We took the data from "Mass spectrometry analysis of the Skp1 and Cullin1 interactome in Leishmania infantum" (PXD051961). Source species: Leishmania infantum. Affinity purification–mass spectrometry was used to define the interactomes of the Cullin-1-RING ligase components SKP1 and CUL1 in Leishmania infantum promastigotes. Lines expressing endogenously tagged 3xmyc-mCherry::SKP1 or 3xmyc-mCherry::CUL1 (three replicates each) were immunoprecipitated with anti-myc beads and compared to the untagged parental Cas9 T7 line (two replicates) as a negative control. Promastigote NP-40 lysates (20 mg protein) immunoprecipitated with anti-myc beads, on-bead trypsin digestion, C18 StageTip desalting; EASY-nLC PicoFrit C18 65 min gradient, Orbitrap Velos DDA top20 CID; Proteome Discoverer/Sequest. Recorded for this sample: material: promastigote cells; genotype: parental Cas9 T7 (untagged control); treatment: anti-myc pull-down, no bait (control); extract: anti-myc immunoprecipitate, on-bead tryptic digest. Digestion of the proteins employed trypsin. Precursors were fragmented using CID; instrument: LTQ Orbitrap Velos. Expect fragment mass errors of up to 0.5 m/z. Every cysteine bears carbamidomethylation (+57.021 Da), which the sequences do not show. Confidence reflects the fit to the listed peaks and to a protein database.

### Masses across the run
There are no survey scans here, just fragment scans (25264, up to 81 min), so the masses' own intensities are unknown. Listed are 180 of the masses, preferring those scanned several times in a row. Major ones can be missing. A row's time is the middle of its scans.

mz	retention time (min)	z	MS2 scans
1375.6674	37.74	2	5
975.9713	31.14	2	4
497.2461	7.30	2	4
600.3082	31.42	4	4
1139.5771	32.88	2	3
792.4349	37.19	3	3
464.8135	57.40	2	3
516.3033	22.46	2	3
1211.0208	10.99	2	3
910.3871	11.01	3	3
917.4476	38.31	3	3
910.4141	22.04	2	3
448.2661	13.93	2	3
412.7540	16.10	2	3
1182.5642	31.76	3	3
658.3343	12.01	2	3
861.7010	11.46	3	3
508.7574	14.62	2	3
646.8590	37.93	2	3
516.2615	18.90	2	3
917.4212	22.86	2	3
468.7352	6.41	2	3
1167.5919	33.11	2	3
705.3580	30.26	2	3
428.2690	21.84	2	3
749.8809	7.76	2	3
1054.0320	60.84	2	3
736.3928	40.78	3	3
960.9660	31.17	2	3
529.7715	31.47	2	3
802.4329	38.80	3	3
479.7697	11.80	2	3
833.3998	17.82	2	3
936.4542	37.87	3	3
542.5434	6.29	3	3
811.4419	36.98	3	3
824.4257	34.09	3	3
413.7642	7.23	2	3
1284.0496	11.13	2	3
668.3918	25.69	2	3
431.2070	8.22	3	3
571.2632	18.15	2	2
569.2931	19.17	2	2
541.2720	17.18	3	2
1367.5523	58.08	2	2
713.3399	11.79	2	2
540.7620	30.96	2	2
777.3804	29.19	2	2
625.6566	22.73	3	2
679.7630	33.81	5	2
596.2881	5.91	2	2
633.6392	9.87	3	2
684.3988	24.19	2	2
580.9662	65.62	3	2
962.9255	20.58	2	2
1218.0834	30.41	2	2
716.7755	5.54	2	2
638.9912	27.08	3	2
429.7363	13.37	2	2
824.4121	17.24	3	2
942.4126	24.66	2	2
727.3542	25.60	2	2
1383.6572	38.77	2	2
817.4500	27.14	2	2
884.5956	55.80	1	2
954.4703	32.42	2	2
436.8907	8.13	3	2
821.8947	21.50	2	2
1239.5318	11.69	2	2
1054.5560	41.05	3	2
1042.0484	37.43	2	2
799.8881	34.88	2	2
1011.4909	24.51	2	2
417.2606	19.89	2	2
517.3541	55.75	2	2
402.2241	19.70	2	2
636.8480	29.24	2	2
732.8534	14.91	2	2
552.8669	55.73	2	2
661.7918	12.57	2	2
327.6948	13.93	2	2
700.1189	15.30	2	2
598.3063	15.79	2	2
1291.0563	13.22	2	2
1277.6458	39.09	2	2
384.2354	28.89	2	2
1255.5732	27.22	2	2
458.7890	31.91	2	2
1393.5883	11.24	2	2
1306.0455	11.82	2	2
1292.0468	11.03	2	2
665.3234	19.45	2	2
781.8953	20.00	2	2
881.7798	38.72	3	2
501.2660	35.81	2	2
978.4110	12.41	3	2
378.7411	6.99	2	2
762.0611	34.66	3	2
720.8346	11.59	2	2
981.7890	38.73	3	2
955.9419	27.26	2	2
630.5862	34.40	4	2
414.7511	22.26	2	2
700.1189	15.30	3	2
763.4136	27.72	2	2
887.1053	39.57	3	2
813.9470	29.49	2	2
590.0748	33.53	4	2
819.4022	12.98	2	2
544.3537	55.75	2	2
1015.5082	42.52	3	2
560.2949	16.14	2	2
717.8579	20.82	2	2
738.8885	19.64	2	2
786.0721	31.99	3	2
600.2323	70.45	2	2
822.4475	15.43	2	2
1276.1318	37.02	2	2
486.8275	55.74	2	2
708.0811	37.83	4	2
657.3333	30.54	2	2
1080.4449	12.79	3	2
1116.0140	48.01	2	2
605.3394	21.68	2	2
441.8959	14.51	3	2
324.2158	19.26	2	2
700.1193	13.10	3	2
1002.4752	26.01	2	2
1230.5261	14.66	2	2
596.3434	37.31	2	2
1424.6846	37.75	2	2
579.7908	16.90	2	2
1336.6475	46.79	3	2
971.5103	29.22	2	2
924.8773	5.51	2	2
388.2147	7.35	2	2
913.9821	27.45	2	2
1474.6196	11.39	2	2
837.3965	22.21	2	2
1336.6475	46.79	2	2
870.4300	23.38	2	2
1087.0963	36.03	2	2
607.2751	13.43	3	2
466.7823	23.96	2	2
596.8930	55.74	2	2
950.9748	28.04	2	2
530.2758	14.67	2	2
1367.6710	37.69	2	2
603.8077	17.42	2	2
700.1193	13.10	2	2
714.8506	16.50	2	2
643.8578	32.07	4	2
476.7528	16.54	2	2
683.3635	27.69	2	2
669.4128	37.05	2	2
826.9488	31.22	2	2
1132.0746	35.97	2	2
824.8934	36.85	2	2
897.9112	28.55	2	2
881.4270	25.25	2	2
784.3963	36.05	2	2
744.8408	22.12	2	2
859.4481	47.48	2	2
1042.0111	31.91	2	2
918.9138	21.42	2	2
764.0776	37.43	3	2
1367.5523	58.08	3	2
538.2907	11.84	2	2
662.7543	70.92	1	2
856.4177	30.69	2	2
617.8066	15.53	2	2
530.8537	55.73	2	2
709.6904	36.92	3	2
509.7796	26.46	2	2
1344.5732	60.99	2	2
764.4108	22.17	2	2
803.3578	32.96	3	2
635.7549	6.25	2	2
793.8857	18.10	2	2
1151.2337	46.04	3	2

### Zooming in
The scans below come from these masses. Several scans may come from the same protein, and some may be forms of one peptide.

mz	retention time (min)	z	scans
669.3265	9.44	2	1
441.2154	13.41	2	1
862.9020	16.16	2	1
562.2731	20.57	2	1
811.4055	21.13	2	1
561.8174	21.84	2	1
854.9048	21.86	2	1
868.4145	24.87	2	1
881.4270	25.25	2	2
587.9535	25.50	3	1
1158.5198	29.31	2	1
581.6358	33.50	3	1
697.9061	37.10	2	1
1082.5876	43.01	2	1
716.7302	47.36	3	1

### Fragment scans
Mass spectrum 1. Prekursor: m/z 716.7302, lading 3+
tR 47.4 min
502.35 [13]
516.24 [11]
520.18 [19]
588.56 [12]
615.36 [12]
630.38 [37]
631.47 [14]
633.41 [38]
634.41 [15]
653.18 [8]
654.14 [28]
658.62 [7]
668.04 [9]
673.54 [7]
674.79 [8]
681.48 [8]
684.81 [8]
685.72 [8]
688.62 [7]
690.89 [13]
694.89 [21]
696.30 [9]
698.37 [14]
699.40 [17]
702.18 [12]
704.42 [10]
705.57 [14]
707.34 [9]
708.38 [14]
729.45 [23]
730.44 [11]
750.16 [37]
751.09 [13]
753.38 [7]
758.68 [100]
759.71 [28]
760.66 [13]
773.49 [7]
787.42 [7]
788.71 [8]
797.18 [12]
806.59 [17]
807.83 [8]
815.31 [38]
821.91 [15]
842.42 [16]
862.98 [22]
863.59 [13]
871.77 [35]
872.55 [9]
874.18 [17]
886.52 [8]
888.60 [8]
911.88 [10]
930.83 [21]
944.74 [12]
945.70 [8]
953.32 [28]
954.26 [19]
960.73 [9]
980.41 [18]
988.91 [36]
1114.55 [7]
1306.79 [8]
Call: TAAYLIPAINFMLVNNLNR (0.99)
Source protein: Probable eukaryotic initiation factor 4A (LINF_320009100, A0A6L0XLA9)
Fragment annotation: 516.24 -> y4, 630.38 -> y5, 729.45 -> y6, 842.42 -> y7, 758.68 -> y13++, 815.31 -> y14++, 871.77 -> y15++, 953.32 -> y16++, 988.91 -> y17++, 633.41 -> b6, 588.56 -> b11++, 1306.79 -> b12, 654.14 -> b12++, 874.18 -> b16++, 930.83 -> b17++, 502.35 -> b5-H2O, 615.36 -> b6-H2O, 773.49 -> a8, 631.47 -> y5 isotope, 634.41 -> b6 isotope

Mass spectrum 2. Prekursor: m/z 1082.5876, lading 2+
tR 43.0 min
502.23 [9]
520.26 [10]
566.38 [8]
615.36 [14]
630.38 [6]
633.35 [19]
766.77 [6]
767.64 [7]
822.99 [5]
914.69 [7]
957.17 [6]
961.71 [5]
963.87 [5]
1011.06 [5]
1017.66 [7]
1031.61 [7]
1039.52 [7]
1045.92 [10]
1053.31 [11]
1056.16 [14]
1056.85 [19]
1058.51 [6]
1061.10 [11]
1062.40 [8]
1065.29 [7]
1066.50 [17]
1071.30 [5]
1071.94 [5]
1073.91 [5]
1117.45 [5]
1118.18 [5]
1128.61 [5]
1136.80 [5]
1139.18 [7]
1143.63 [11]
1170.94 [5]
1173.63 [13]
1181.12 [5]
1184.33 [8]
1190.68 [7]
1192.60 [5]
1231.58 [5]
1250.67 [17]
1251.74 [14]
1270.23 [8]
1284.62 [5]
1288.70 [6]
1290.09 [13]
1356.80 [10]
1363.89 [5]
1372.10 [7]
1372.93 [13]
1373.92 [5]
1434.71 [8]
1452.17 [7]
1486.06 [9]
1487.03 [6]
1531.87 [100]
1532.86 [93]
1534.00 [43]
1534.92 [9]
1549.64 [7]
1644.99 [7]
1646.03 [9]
Compared with scan 1, the neutral mass is about 15.99 Da heavier. Recurring here: that scan's b6 and y5. Shifted by that mass, divided by the ion's charge: scan 1's y14++ to 822.99.
Call: TAAYLIPAINFM(ox)LVNNLNR (0.90)
Source protein: Probable eukaryotic initiation factor 4A (LINF_320009100, A0A6L0XLA9)
Fragment annotation: 630.38 -> y5, 1250.67 -> y10, 1363.89 -> y11, 1434.71 -> y12, 1531.87 -> y13, 1644.99 -> y14, 822.99 -> y14++, 520.26 -> b5, 633.35 -> b6, 914.69 -> b9, 502.23 -> b5-H2O, 615.36 -> b6-H2O, 1251.74 -> y10 isotope, 1532.86 -> y13 isotope

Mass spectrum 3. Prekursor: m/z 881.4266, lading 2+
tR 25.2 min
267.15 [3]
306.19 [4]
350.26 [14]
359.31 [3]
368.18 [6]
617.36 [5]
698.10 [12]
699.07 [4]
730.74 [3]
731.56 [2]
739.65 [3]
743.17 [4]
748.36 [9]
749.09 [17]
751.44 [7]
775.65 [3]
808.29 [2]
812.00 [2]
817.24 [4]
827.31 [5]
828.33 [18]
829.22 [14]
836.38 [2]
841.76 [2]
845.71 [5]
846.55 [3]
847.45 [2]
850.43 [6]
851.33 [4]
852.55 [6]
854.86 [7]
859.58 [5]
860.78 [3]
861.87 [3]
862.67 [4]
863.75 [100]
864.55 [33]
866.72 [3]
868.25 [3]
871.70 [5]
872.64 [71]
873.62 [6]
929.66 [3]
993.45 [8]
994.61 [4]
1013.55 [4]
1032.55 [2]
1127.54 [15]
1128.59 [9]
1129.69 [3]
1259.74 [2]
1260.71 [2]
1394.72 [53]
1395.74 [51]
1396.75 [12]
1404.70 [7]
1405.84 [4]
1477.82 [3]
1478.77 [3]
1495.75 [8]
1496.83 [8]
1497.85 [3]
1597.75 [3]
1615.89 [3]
Call: EHTPGINFDQYEAIK (0.99)
Source protein: Probable eukaryotic initiation factor 4A (LINF_320009100, A0A6L0XLA9)
Fragment annotation: 751.44 -> y6, 1013.55 -> y8, 1127.54 -> y9, 1394.72 -> y12, 698.10 -> y12++, 1495.75 -> y13, 748.36 -> y13++, 267.15 -> b2, 368.18 -> b3, 1477.82 -> y13-H2O, 350.26 -> b3-H2O, 617.36 -> b6-H2O, 993.45 -> b9-H2O, 1597.75 -> b14-H2O, 872.64 -> parent-H2O++, 994.61 -> b9-H2O isotope, 1128.59 -> y9 isotope, 1395.74 -> y12 isotope, 1496.83 -> y13 isotope

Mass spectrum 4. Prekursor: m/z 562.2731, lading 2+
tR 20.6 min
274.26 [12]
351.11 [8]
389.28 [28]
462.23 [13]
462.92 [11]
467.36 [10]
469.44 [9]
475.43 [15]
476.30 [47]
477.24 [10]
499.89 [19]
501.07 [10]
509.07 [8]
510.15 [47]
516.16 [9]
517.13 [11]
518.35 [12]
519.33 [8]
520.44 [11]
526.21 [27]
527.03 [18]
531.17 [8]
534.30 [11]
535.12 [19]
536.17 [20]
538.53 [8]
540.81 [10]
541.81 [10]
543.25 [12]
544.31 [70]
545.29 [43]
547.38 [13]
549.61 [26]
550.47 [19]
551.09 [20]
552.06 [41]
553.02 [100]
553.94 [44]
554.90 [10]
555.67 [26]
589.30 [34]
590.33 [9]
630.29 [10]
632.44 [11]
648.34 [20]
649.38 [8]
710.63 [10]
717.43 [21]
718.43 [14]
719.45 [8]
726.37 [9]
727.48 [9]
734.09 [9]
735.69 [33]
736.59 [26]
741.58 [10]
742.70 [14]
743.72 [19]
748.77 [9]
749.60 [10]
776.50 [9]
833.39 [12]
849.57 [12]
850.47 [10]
Call: GDSFQLSDVR (0.99)
Source protein: DNA topoisomerase (LINF_280024100, A0A6L0XIP2)
Fragment annotation: 274.26 -> y2, 389.28 -> y3, 476.30 -> y4, 589.30 -> y5, 717.43 -> y6, 648.34 -> b6, 630.29 -> b6-H2O, 833.39 -> b8-NH3, 553.02 -> parent-H2O++, 477.24 -> y4 isotope, 590.33 -> y5 isotope, 649.38 -> b6 isotope

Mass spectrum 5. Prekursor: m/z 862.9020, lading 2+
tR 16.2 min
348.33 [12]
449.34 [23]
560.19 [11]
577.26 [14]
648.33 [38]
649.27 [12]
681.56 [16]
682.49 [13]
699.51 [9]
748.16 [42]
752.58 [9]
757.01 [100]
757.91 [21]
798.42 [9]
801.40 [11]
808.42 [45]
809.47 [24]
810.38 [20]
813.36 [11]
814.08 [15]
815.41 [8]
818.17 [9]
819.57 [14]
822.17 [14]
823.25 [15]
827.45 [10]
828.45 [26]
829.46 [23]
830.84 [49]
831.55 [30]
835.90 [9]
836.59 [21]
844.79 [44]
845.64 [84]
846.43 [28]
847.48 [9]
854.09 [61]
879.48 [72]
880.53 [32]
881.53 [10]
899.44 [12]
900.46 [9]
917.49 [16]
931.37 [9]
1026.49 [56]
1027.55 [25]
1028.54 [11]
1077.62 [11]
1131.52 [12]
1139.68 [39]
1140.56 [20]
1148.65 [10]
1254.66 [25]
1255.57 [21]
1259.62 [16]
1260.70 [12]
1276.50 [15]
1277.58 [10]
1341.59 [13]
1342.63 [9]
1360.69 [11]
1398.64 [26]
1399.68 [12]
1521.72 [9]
Call: VLNGSDLM(ox)ACAQTGSGK (0.99)
Source protein: Probable eukaryotic initiation factor 4A (LINF_320009100, A0A6L0XLA9)
Fragment annotation: 348.33 -> y4, 449.34 -> y5, 577.26 -> y6, 648.33 -> y7, 808.42 -> y8, 879.48 -> y9, 1026.49 -> y10, 1139.68 -> y11, 1254.66 -> y12, 1341.59 -> y13, 1398.64 -> y14, 757.01 -> y15++, 813.36 -> y16++, 699.51 -> b7, 917.49 -> b9, 1077.62 -> b10, 1148.65 -> b11, 1276.50 -> b12, 1521.72 -> b15, 828.45 -> b8-H2O, 899.44 -> b9-H2O, 1131.52 -> b11-NH3, 1259.62 -> b12-NH3, 1360.69 -> b13-NH3, 854.09 -> parent-H2O++, 649.27 -> y7 isotope, 809.47 -> y8 isotope, 880.53 -> y9 isotope, 1027.55 -> y10 isotope, 1140.56 -> y11 isotope, 1255.57 -> y12 isotope, 1260.70 -> b12-NH3 isotope, 1277.58 -> b12 isotope, 1342.63 -> y13 isotope, 1399.68 -> y14 isotope

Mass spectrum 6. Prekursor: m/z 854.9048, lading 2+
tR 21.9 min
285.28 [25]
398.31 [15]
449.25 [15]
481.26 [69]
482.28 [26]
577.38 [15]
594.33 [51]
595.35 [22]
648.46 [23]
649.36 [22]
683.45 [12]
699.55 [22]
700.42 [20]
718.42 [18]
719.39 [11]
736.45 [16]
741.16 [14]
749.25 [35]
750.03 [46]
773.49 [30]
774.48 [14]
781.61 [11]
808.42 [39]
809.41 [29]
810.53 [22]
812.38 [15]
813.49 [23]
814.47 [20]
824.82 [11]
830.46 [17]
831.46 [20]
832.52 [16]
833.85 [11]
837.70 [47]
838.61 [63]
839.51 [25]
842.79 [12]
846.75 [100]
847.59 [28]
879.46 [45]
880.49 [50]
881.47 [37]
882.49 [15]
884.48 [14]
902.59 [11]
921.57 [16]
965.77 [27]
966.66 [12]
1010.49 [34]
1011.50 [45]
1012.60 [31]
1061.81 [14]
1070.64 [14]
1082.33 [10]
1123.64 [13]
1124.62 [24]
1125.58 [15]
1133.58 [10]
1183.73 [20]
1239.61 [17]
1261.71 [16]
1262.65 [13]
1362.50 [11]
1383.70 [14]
Against scan 5, this peptide measures about 15.99 Da lighter. Recurring here: that scan's b7, y5, y6, y7, y8 and y9. Moved by the same mass, divided by the ion's charge: scan 5's y10 to 1010.49, y11 to 1123.64, y15++ to 749.25.
Call: VLNGSDLMACAQTGSGK (0.99)
Source protein: Probable eukaryotic initiation factor 4A (LINF_320009100, A0A6L0XLA9)
Fragment annotation: 449.25 -> y5, 577.38 -> y6, 648.46 -> y7, 808.42 -> y8, 879.46 -> y9, 1010.49 -> y10, 1123.64 -> y11, 749.25 -> y15++, 699.55 -> b7, 830.46 -> b8, 812.38 -> b8-H2O, 813.49 -> b8-NH3, 884.48 -> b9-NH3, 846.75 -> parent-NH3++

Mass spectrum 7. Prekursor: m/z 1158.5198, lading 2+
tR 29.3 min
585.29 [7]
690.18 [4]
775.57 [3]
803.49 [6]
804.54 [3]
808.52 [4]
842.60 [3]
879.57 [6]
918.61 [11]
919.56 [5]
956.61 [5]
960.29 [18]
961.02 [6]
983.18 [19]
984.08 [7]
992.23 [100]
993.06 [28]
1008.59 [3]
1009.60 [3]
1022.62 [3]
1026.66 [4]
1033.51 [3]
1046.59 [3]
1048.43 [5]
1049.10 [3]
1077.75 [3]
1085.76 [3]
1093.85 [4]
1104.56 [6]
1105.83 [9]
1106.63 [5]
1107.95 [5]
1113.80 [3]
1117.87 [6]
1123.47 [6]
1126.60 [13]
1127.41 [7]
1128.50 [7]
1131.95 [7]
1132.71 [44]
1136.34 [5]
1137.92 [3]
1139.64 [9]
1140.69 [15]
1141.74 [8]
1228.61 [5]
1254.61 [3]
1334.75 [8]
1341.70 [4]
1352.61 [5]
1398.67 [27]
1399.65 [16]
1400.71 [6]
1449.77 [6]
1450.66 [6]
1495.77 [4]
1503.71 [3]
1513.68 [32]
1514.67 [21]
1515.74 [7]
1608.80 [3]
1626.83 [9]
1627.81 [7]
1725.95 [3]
Against scan 5, this peptide measures about 591.24 Da heavier. The peaks in common include that scan's y8, y9, y10, y11, y12, y13 and y14.
Call: YGIPCVLN(deam)GSDLM(ox)ACAQTGSGK (0.98)
Source protein: Probable eukaryotic initiation factor 4A (LINF_320009100, A0A6L0XLA9)
Fragment annotation: 808.52 -> y8, 879.57 -> y9, 1026.66 -> y10, 1139.64 -> y11, 1254.61 -> y12, 1341.70 -> y13, 1398.67 -> y14, 1513.68 -> y15, 1626.83 -> y16, 1725.95 -> y17, 992.23 -> y19++, 803.49 -> b7, 918.61 -> b8, 1008.59 -> y10-H2O, 1009.60 -> y10-NH3, 1495.77 -> y15-H2O, 1608.80 -> y16-H2O, 983.18 -> y19-H2O++, 775.57 -> a7, 804.54 -> b7 isotope, 919.56 -> b8 isotope, 1399.65 -> y14 isotope, 1514.67 -> y15 isotope, 1627.81 -> y16 isotope

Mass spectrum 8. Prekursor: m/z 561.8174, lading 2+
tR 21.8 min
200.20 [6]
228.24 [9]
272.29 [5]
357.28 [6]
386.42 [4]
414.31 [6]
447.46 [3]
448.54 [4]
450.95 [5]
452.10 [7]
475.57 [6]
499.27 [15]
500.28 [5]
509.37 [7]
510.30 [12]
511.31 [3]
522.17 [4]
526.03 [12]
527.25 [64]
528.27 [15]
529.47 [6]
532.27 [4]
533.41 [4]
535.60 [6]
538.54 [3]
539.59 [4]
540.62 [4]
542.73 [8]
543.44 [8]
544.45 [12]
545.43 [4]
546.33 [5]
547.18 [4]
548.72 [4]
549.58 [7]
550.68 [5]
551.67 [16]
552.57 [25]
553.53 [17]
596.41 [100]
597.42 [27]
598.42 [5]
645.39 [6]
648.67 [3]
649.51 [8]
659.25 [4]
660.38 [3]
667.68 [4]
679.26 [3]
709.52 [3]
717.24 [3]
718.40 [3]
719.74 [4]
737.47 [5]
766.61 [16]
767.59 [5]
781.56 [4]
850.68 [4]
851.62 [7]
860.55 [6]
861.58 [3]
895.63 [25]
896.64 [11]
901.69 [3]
Call: NIEGIPINPR (0.99)
Source protein: Vacuolar proton pump subunit B (LINF_280031400, A0A6L0XIY2)
Fragment annotation: 272.29 -> y2, 499.27 -> y4, 596.41 -> y5, 766.61 -> y7, 895.63 -> y8, 228.24 -> b2, 357.28 -> b3, 414.31 -> b4, 527.25 -> b5, 737.47 -> b7, 851.62 -> b8, 509.37 -> b5-H2O, 510.30 -> b5-NH3, 200.20 -> a2, 500.28 -> y4 isotope, 511.31 -> b5-NH3 isotope, 528.27 -> b5 isotope, 597.42 -> y5 isotope, 767.59 -> y7 isotope, 896.64 -> y8 isotope

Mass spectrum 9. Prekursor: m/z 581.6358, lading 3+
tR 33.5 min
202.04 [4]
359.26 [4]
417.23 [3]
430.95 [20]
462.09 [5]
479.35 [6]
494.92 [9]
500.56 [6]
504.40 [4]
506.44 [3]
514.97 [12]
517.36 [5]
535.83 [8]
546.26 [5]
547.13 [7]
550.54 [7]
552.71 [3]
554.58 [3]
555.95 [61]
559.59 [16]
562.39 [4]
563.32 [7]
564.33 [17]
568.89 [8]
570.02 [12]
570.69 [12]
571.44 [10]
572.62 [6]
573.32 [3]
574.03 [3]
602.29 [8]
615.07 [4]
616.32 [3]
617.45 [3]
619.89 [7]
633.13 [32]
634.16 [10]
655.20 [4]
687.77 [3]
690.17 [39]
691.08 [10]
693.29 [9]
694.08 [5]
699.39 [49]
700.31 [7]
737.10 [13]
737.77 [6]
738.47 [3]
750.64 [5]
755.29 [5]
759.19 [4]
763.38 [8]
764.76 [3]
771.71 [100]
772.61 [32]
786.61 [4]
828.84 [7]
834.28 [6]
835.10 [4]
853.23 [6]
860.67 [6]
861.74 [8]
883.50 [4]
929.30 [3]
Call: SNYNFEKPFVWLAK (0.99)
Source protein: GTP-binding nuclear protein (LINF_250020400, A0A6L0XF36)
Fragment annotation: 517.36 -> y4, 616.32 -> y5, 430.95 -> y7++, 494.92 -> y8++, 559.59 -> y9++, 633.13 -> y10++, 690.17 -> y11++, 771.71 -> y12++, 514.97 -> y12+++, 202.04 -> b2, 755.29 -> b6, 883.50 -> b7, 564.33 -> b9++

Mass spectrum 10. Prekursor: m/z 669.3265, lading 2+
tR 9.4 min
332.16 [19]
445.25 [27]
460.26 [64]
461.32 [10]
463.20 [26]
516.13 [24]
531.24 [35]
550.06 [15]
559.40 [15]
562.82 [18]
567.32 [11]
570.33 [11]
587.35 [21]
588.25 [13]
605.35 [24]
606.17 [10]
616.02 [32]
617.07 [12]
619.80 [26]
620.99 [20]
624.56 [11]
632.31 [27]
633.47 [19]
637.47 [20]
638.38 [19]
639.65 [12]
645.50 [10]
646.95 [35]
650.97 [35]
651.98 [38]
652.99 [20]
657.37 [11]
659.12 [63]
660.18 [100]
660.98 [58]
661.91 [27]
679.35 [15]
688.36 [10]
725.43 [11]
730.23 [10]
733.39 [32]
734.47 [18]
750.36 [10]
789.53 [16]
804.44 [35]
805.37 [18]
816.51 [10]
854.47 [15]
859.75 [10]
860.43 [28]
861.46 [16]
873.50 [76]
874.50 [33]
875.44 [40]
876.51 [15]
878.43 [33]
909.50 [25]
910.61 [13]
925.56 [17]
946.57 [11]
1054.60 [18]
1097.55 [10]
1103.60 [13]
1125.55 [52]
Call: GYGGGAAATTAPSTR (0.99)
Source protein: DNA topoisomerase (LINF_280024100, A0A6L0XIP2)
Fragment annotation: 460.26 -> y4, 531.24 -> y5, 632.31 -> y6, 733.39 -> y7, 804.44 -> y8, 875.44 -> y9, 946.57 -> y10, 559.40 -> y13++, 463.20 -> b6, 605.35 -> b8, 878.43 -> b11, 445.25 -> b6-H2O, 516.13 -> b7-H2O, 587.35 -> b8-H2O, 688.36 -> b9-H2O, 860.43 -> b11-H2O, 660.18 -> parent-H2O++, 461.32 -> y4 isotope, 606.17 -> b8 isotope, 734.47 -> y7 isotope, 805.37 -> y8 isotope, 861.46 -> b11-H2O isotope, 876.51 -> y9 isotope

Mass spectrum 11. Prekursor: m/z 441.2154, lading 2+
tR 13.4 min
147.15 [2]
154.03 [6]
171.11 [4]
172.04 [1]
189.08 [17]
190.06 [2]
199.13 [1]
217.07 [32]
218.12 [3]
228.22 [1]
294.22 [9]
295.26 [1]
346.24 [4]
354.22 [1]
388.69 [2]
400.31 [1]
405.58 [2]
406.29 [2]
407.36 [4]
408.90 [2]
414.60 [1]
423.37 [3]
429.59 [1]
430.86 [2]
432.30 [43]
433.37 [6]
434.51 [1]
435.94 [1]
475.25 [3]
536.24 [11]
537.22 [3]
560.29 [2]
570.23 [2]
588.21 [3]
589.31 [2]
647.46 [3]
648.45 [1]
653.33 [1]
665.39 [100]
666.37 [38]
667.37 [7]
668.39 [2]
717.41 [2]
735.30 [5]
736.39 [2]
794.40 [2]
Call: SEEEIFK (0.99)
Source protein: Probable eukaryotic initiation factor 4A (LINF_320009100, A0A6L0XLA9)
Fragment annotation: 147.15 -> y1, 294.22 -> y2, 407.36 -> y3, 536.24 -> y4, 665.39 -> y5, 217.07 -> b2, 346.24 -> b3, 475.25 -> b4, 588.21 -> b5, 735.30 -> b6, 647.46 -> y5-H2O, 570.23 -> b5-H2O, 189.08 -> a2, 432.30 -> parent-H2O++, 537.22 -> y4 isotope, 589.31 -> b5 isotope, 666.37 -> y5 isotope, 736.39 -> b6 isotope

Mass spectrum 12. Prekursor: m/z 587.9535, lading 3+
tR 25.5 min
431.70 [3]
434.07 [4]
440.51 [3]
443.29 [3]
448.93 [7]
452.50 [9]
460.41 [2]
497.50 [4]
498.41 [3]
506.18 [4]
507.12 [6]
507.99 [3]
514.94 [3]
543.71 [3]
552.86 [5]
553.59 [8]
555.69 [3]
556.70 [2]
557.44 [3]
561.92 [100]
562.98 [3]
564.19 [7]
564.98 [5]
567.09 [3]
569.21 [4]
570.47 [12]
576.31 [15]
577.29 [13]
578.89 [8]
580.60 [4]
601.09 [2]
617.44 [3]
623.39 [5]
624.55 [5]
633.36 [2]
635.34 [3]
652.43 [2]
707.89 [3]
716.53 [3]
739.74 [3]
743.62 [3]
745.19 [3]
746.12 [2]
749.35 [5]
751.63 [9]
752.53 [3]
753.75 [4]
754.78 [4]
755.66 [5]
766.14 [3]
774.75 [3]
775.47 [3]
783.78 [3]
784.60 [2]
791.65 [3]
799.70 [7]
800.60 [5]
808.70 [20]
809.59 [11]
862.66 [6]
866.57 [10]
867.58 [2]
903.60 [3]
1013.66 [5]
Call: EHTPGINFDQYEAIK (0.99)
Source protein: Probable eukaryotic initiation factor 4A (LINF_320009100, A0A6L0XLA9)
Fragment annotation: 460.41 -> y4, 623.39 -> y5, 751.63 -> y6, 866.57 -> y7, 1013.66 -> y8, 635.34 -> b6, 570.47 -> b10++, 808.70 -> b14++, 752.53 -> y6 isotope, 867.58 -> y7 isotope

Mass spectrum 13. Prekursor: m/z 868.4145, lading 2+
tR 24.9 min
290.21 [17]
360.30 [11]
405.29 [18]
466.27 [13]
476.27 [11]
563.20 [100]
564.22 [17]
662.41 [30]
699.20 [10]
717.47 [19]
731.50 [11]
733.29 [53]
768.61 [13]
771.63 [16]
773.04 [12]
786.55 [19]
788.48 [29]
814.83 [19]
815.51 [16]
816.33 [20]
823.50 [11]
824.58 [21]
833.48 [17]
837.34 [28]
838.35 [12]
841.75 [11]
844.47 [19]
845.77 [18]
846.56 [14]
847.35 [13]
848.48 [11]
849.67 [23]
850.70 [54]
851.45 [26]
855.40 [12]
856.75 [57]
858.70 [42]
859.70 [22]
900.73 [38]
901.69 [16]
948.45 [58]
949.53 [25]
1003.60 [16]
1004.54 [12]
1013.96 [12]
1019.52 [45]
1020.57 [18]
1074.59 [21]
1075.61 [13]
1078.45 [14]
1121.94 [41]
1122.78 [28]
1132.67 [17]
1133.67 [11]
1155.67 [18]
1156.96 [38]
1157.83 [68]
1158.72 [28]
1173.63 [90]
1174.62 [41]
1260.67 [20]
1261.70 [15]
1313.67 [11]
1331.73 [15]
Call: AQFEQLASQAVSADDR (0.99)
Source protein: Hypothetical_protein_-_conserved (LINF_310040100, A0A6L0XLC9)
Fragment annotation: 290.21 -> y2, 405.29 -> y3, 563.20 -> y5, 662.41 -> y6, 733.29 -> y7, 948.45 -> y9, 1019.52 -> y10, 1132.67 -> y11, 717.47 -> b6, 788.48 -> b7, 1003.60 -> b9, 1074.59 -> b10, 1173.63 -> b11, 1331.73 -> b13, 844.47 -> y8-NH3, 1155.67 -> b11-H2O, 1313.67 -> b13-H2O, 476.27 -> y4 or b4, 1260.67 -> y12 or b12, 564.22 -> y5 isotope, 949.53 -> y9 isotope, 1004.54 -> b9 isotope, 1020.57 -> y10 isotope, 1075.61 -> b10 isotope, 1133.67 -> y11 isotope, 1174.62 -> b11 isotope

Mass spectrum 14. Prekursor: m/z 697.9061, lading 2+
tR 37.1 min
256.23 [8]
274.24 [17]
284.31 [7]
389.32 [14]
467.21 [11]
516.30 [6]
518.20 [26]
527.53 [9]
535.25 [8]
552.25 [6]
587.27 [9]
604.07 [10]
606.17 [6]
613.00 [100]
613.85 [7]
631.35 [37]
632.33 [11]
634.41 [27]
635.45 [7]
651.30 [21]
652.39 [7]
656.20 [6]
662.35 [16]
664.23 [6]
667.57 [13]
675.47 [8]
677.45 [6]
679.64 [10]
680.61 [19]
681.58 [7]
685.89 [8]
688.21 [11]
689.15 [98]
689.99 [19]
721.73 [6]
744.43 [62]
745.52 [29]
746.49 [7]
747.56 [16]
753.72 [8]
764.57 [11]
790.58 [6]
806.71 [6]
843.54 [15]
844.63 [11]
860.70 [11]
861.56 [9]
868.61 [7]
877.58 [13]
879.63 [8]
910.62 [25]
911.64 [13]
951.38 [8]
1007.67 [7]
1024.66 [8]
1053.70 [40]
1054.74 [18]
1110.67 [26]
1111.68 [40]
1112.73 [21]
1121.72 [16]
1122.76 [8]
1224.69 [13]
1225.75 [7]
Call: AVNGPLVILEDVR (0.99)
Source protein: Vacuolar proton pump subunit B (LINF_280031400, A0A6L0XIY2)
Fragment annotation: 274.24 -> y2, 389.32 -> y3, 518.20 -> y4, 631.35 -> y5, 744.43 -> y6, 843.54 -> y7, 1053.70 -> y9, 527.53 -> y9++, 1110.67 -> y10, 1224.69 -> y11, 613.00 -> y11++, 662.35 -> y12++, 552.25 -> b6, 651.30 -> b7, 764.57 -> b8, 877.58 -> b9, 1121.72 -> b11, 256.23 -> y2-H2O, 535.25 -> b6-NH3, 634.41 -> b7-NH3, 747.56 -> b8-NH3, 689.15 -> parent-H2O++, 632.33 -> y5 isotope, 635.45 -> b7-NH3 isotope, 652.39 -> b7 isotope, 745.52 -> y6 isotope, 1054.74 -> y9 isotope, 1122.76 -> b11 isotope, 1225.75 -> y11 isotope

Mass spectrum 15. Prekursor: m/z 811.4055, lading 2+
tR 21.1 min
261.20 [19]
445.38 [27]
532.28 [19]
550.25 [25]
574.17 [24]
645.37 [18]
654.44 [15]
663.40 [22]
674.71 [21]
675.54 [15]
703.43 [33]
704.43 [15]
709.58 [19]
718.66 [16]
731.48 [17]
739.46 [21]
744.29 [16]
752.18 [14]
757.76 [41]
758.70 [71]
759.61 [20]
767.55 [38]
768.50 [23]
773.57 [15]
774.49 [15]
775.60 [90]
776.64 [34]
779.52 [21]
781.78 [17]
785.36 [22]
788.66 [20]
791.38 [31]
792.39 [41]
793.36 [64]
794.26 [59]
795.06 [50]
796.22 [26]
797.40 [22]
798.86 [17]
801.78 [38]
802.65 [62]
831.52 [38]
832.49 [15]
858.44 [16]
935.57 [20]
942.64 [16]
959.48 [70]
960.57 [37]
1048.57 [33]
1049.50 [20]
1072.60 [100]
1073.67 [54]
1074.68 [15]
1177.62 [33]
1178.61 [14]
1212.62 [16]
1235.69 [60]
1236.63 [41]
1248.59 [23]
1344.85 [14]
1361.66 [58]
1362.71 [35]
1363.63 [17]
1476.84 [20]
Call: ADSLYLQQEEAINK (0.99)
Source protein: Hypothetical_protein_-_conserved (LINF_220013200, A0A6L0XP11)
Fragment annotation: 261.20 -> y2, 445.38 -> y4, 703.43 -> y6, 831.52 -> y7, 959.48 -> y8, 1072.60 -> y9, 1235.69 -> y10, 718.66 -> y12++, 550.25 -> b5, 663.40 -> b6, 791.38 -> b7, 1048.57 -> b9, 1177.62 -> b10, 1248.59 -> b11, 1361.66 -> b12, 709.58 -> y12-H2O++, 532.28 -> b5-H2O, 645.37 -> b6-H2O, 802.65 -> parent-H2O++, 704.43 -> y6 isotope, 832.49 -> y7 isotope, 960.57 -> y8 isotope, 1049.50 -> b9 isotope, 1073.67 -> y9 isotope, 1178.61 -> b10 isotope, 1236.63 -> y10 isotope, 1362.71 -> b12 isotope

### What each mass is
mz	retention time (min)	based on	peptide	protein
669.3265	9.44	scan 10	GYGGGAAATTAPSTR	DNA topoisomerase (A0A6L0XIP2)
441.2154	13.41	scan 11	SEEEIFK	Probable eukaryotic initiation factor 4A (A0A6L0XLA9)
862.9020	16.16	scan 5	VLNGSDLM(ox)ACAQTGSGK	Probable eukaryotic initiation factor 4A (A0A6L0XLA9)
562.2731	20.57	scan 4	GDSFQLSDVR	DNA topoisomerase (A0A6L0XIP2)
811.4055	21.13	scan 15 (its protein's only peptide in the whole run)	ADSLYLQQEEAINK	Hypothetical_protein_-_conserved (A0A6L0XP11) (rests on one peptide)
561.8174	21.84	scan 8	NIEGIPINPR	Vacuolar proton pump subunit B (A0A6L0XIY2)
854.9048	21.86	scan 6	VLNGSDLMACAQTGSGK	Probable eukaryotic initiation factor 4A (A0A6L0XLA9)
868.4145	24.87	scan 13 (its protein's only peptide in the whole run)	AQFEQLASQAVSADDR	Hypothetical_protein_-_conserved (A0A6L0XLC9) (rests on one peptide)
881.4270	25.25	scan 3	EHTPGINFDQYEAIK	Probable eukaryotic initiation factor 4A (A0A6L0XLA9)
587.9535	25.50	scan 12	EHTPGINFDQYEAIK	Probable eukaryotic initiation factor 4A (A0A6L0XLA9)
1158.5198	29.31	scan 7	YGIPCVLN(deam)GSDLM(ox)ACAQTGSGK	Probable eukaryotic initiation factor 4A (A0A6L0XLA9)
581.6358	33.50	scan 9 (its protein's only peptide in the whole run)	SNYNFEKPFVWLAK	GTP-binding nuclear protein (A0A6L0XF36) (rests on one peptide)
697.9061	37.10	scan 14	AVNGPLVILEDVR	Vacuolar proton pump subunit B (A0A6L0XIY2)
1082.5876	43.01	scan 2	TAAYLIPAINFM(ox)LVNNLNR	Probable eukaryotic initiation factor 4A (A0A6L0XLA9)
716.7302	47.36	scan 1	TAAYLIPAINFMLVNNLNR	Probable eukaryotic initiation factor 4A (A0A6L0XLA9)

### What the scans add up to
- Scans 1, 2, 3, 5, 6, 7, 11 and 12: 5 peptides of Probable eukaryotic initiation factor 4A (LINF_320009100, A0A6L0XLA9). These scans cover residues 100-121 and 162-202 of its 614 residues.
- Scans 4 and 10: 2 peptides of DNA topoisomerase (LINF_280024100, A0A6L0XIP2). These scans cover residues 464-473 and 700-714 of its 867 residues.
- Scans 8 and 14: 2 peptides of Vacuolar proton pump subunit B (LINF_280031400, A0A6L0XIY2). These scans cover residues 41-53 and 141-150 of its 495 residues.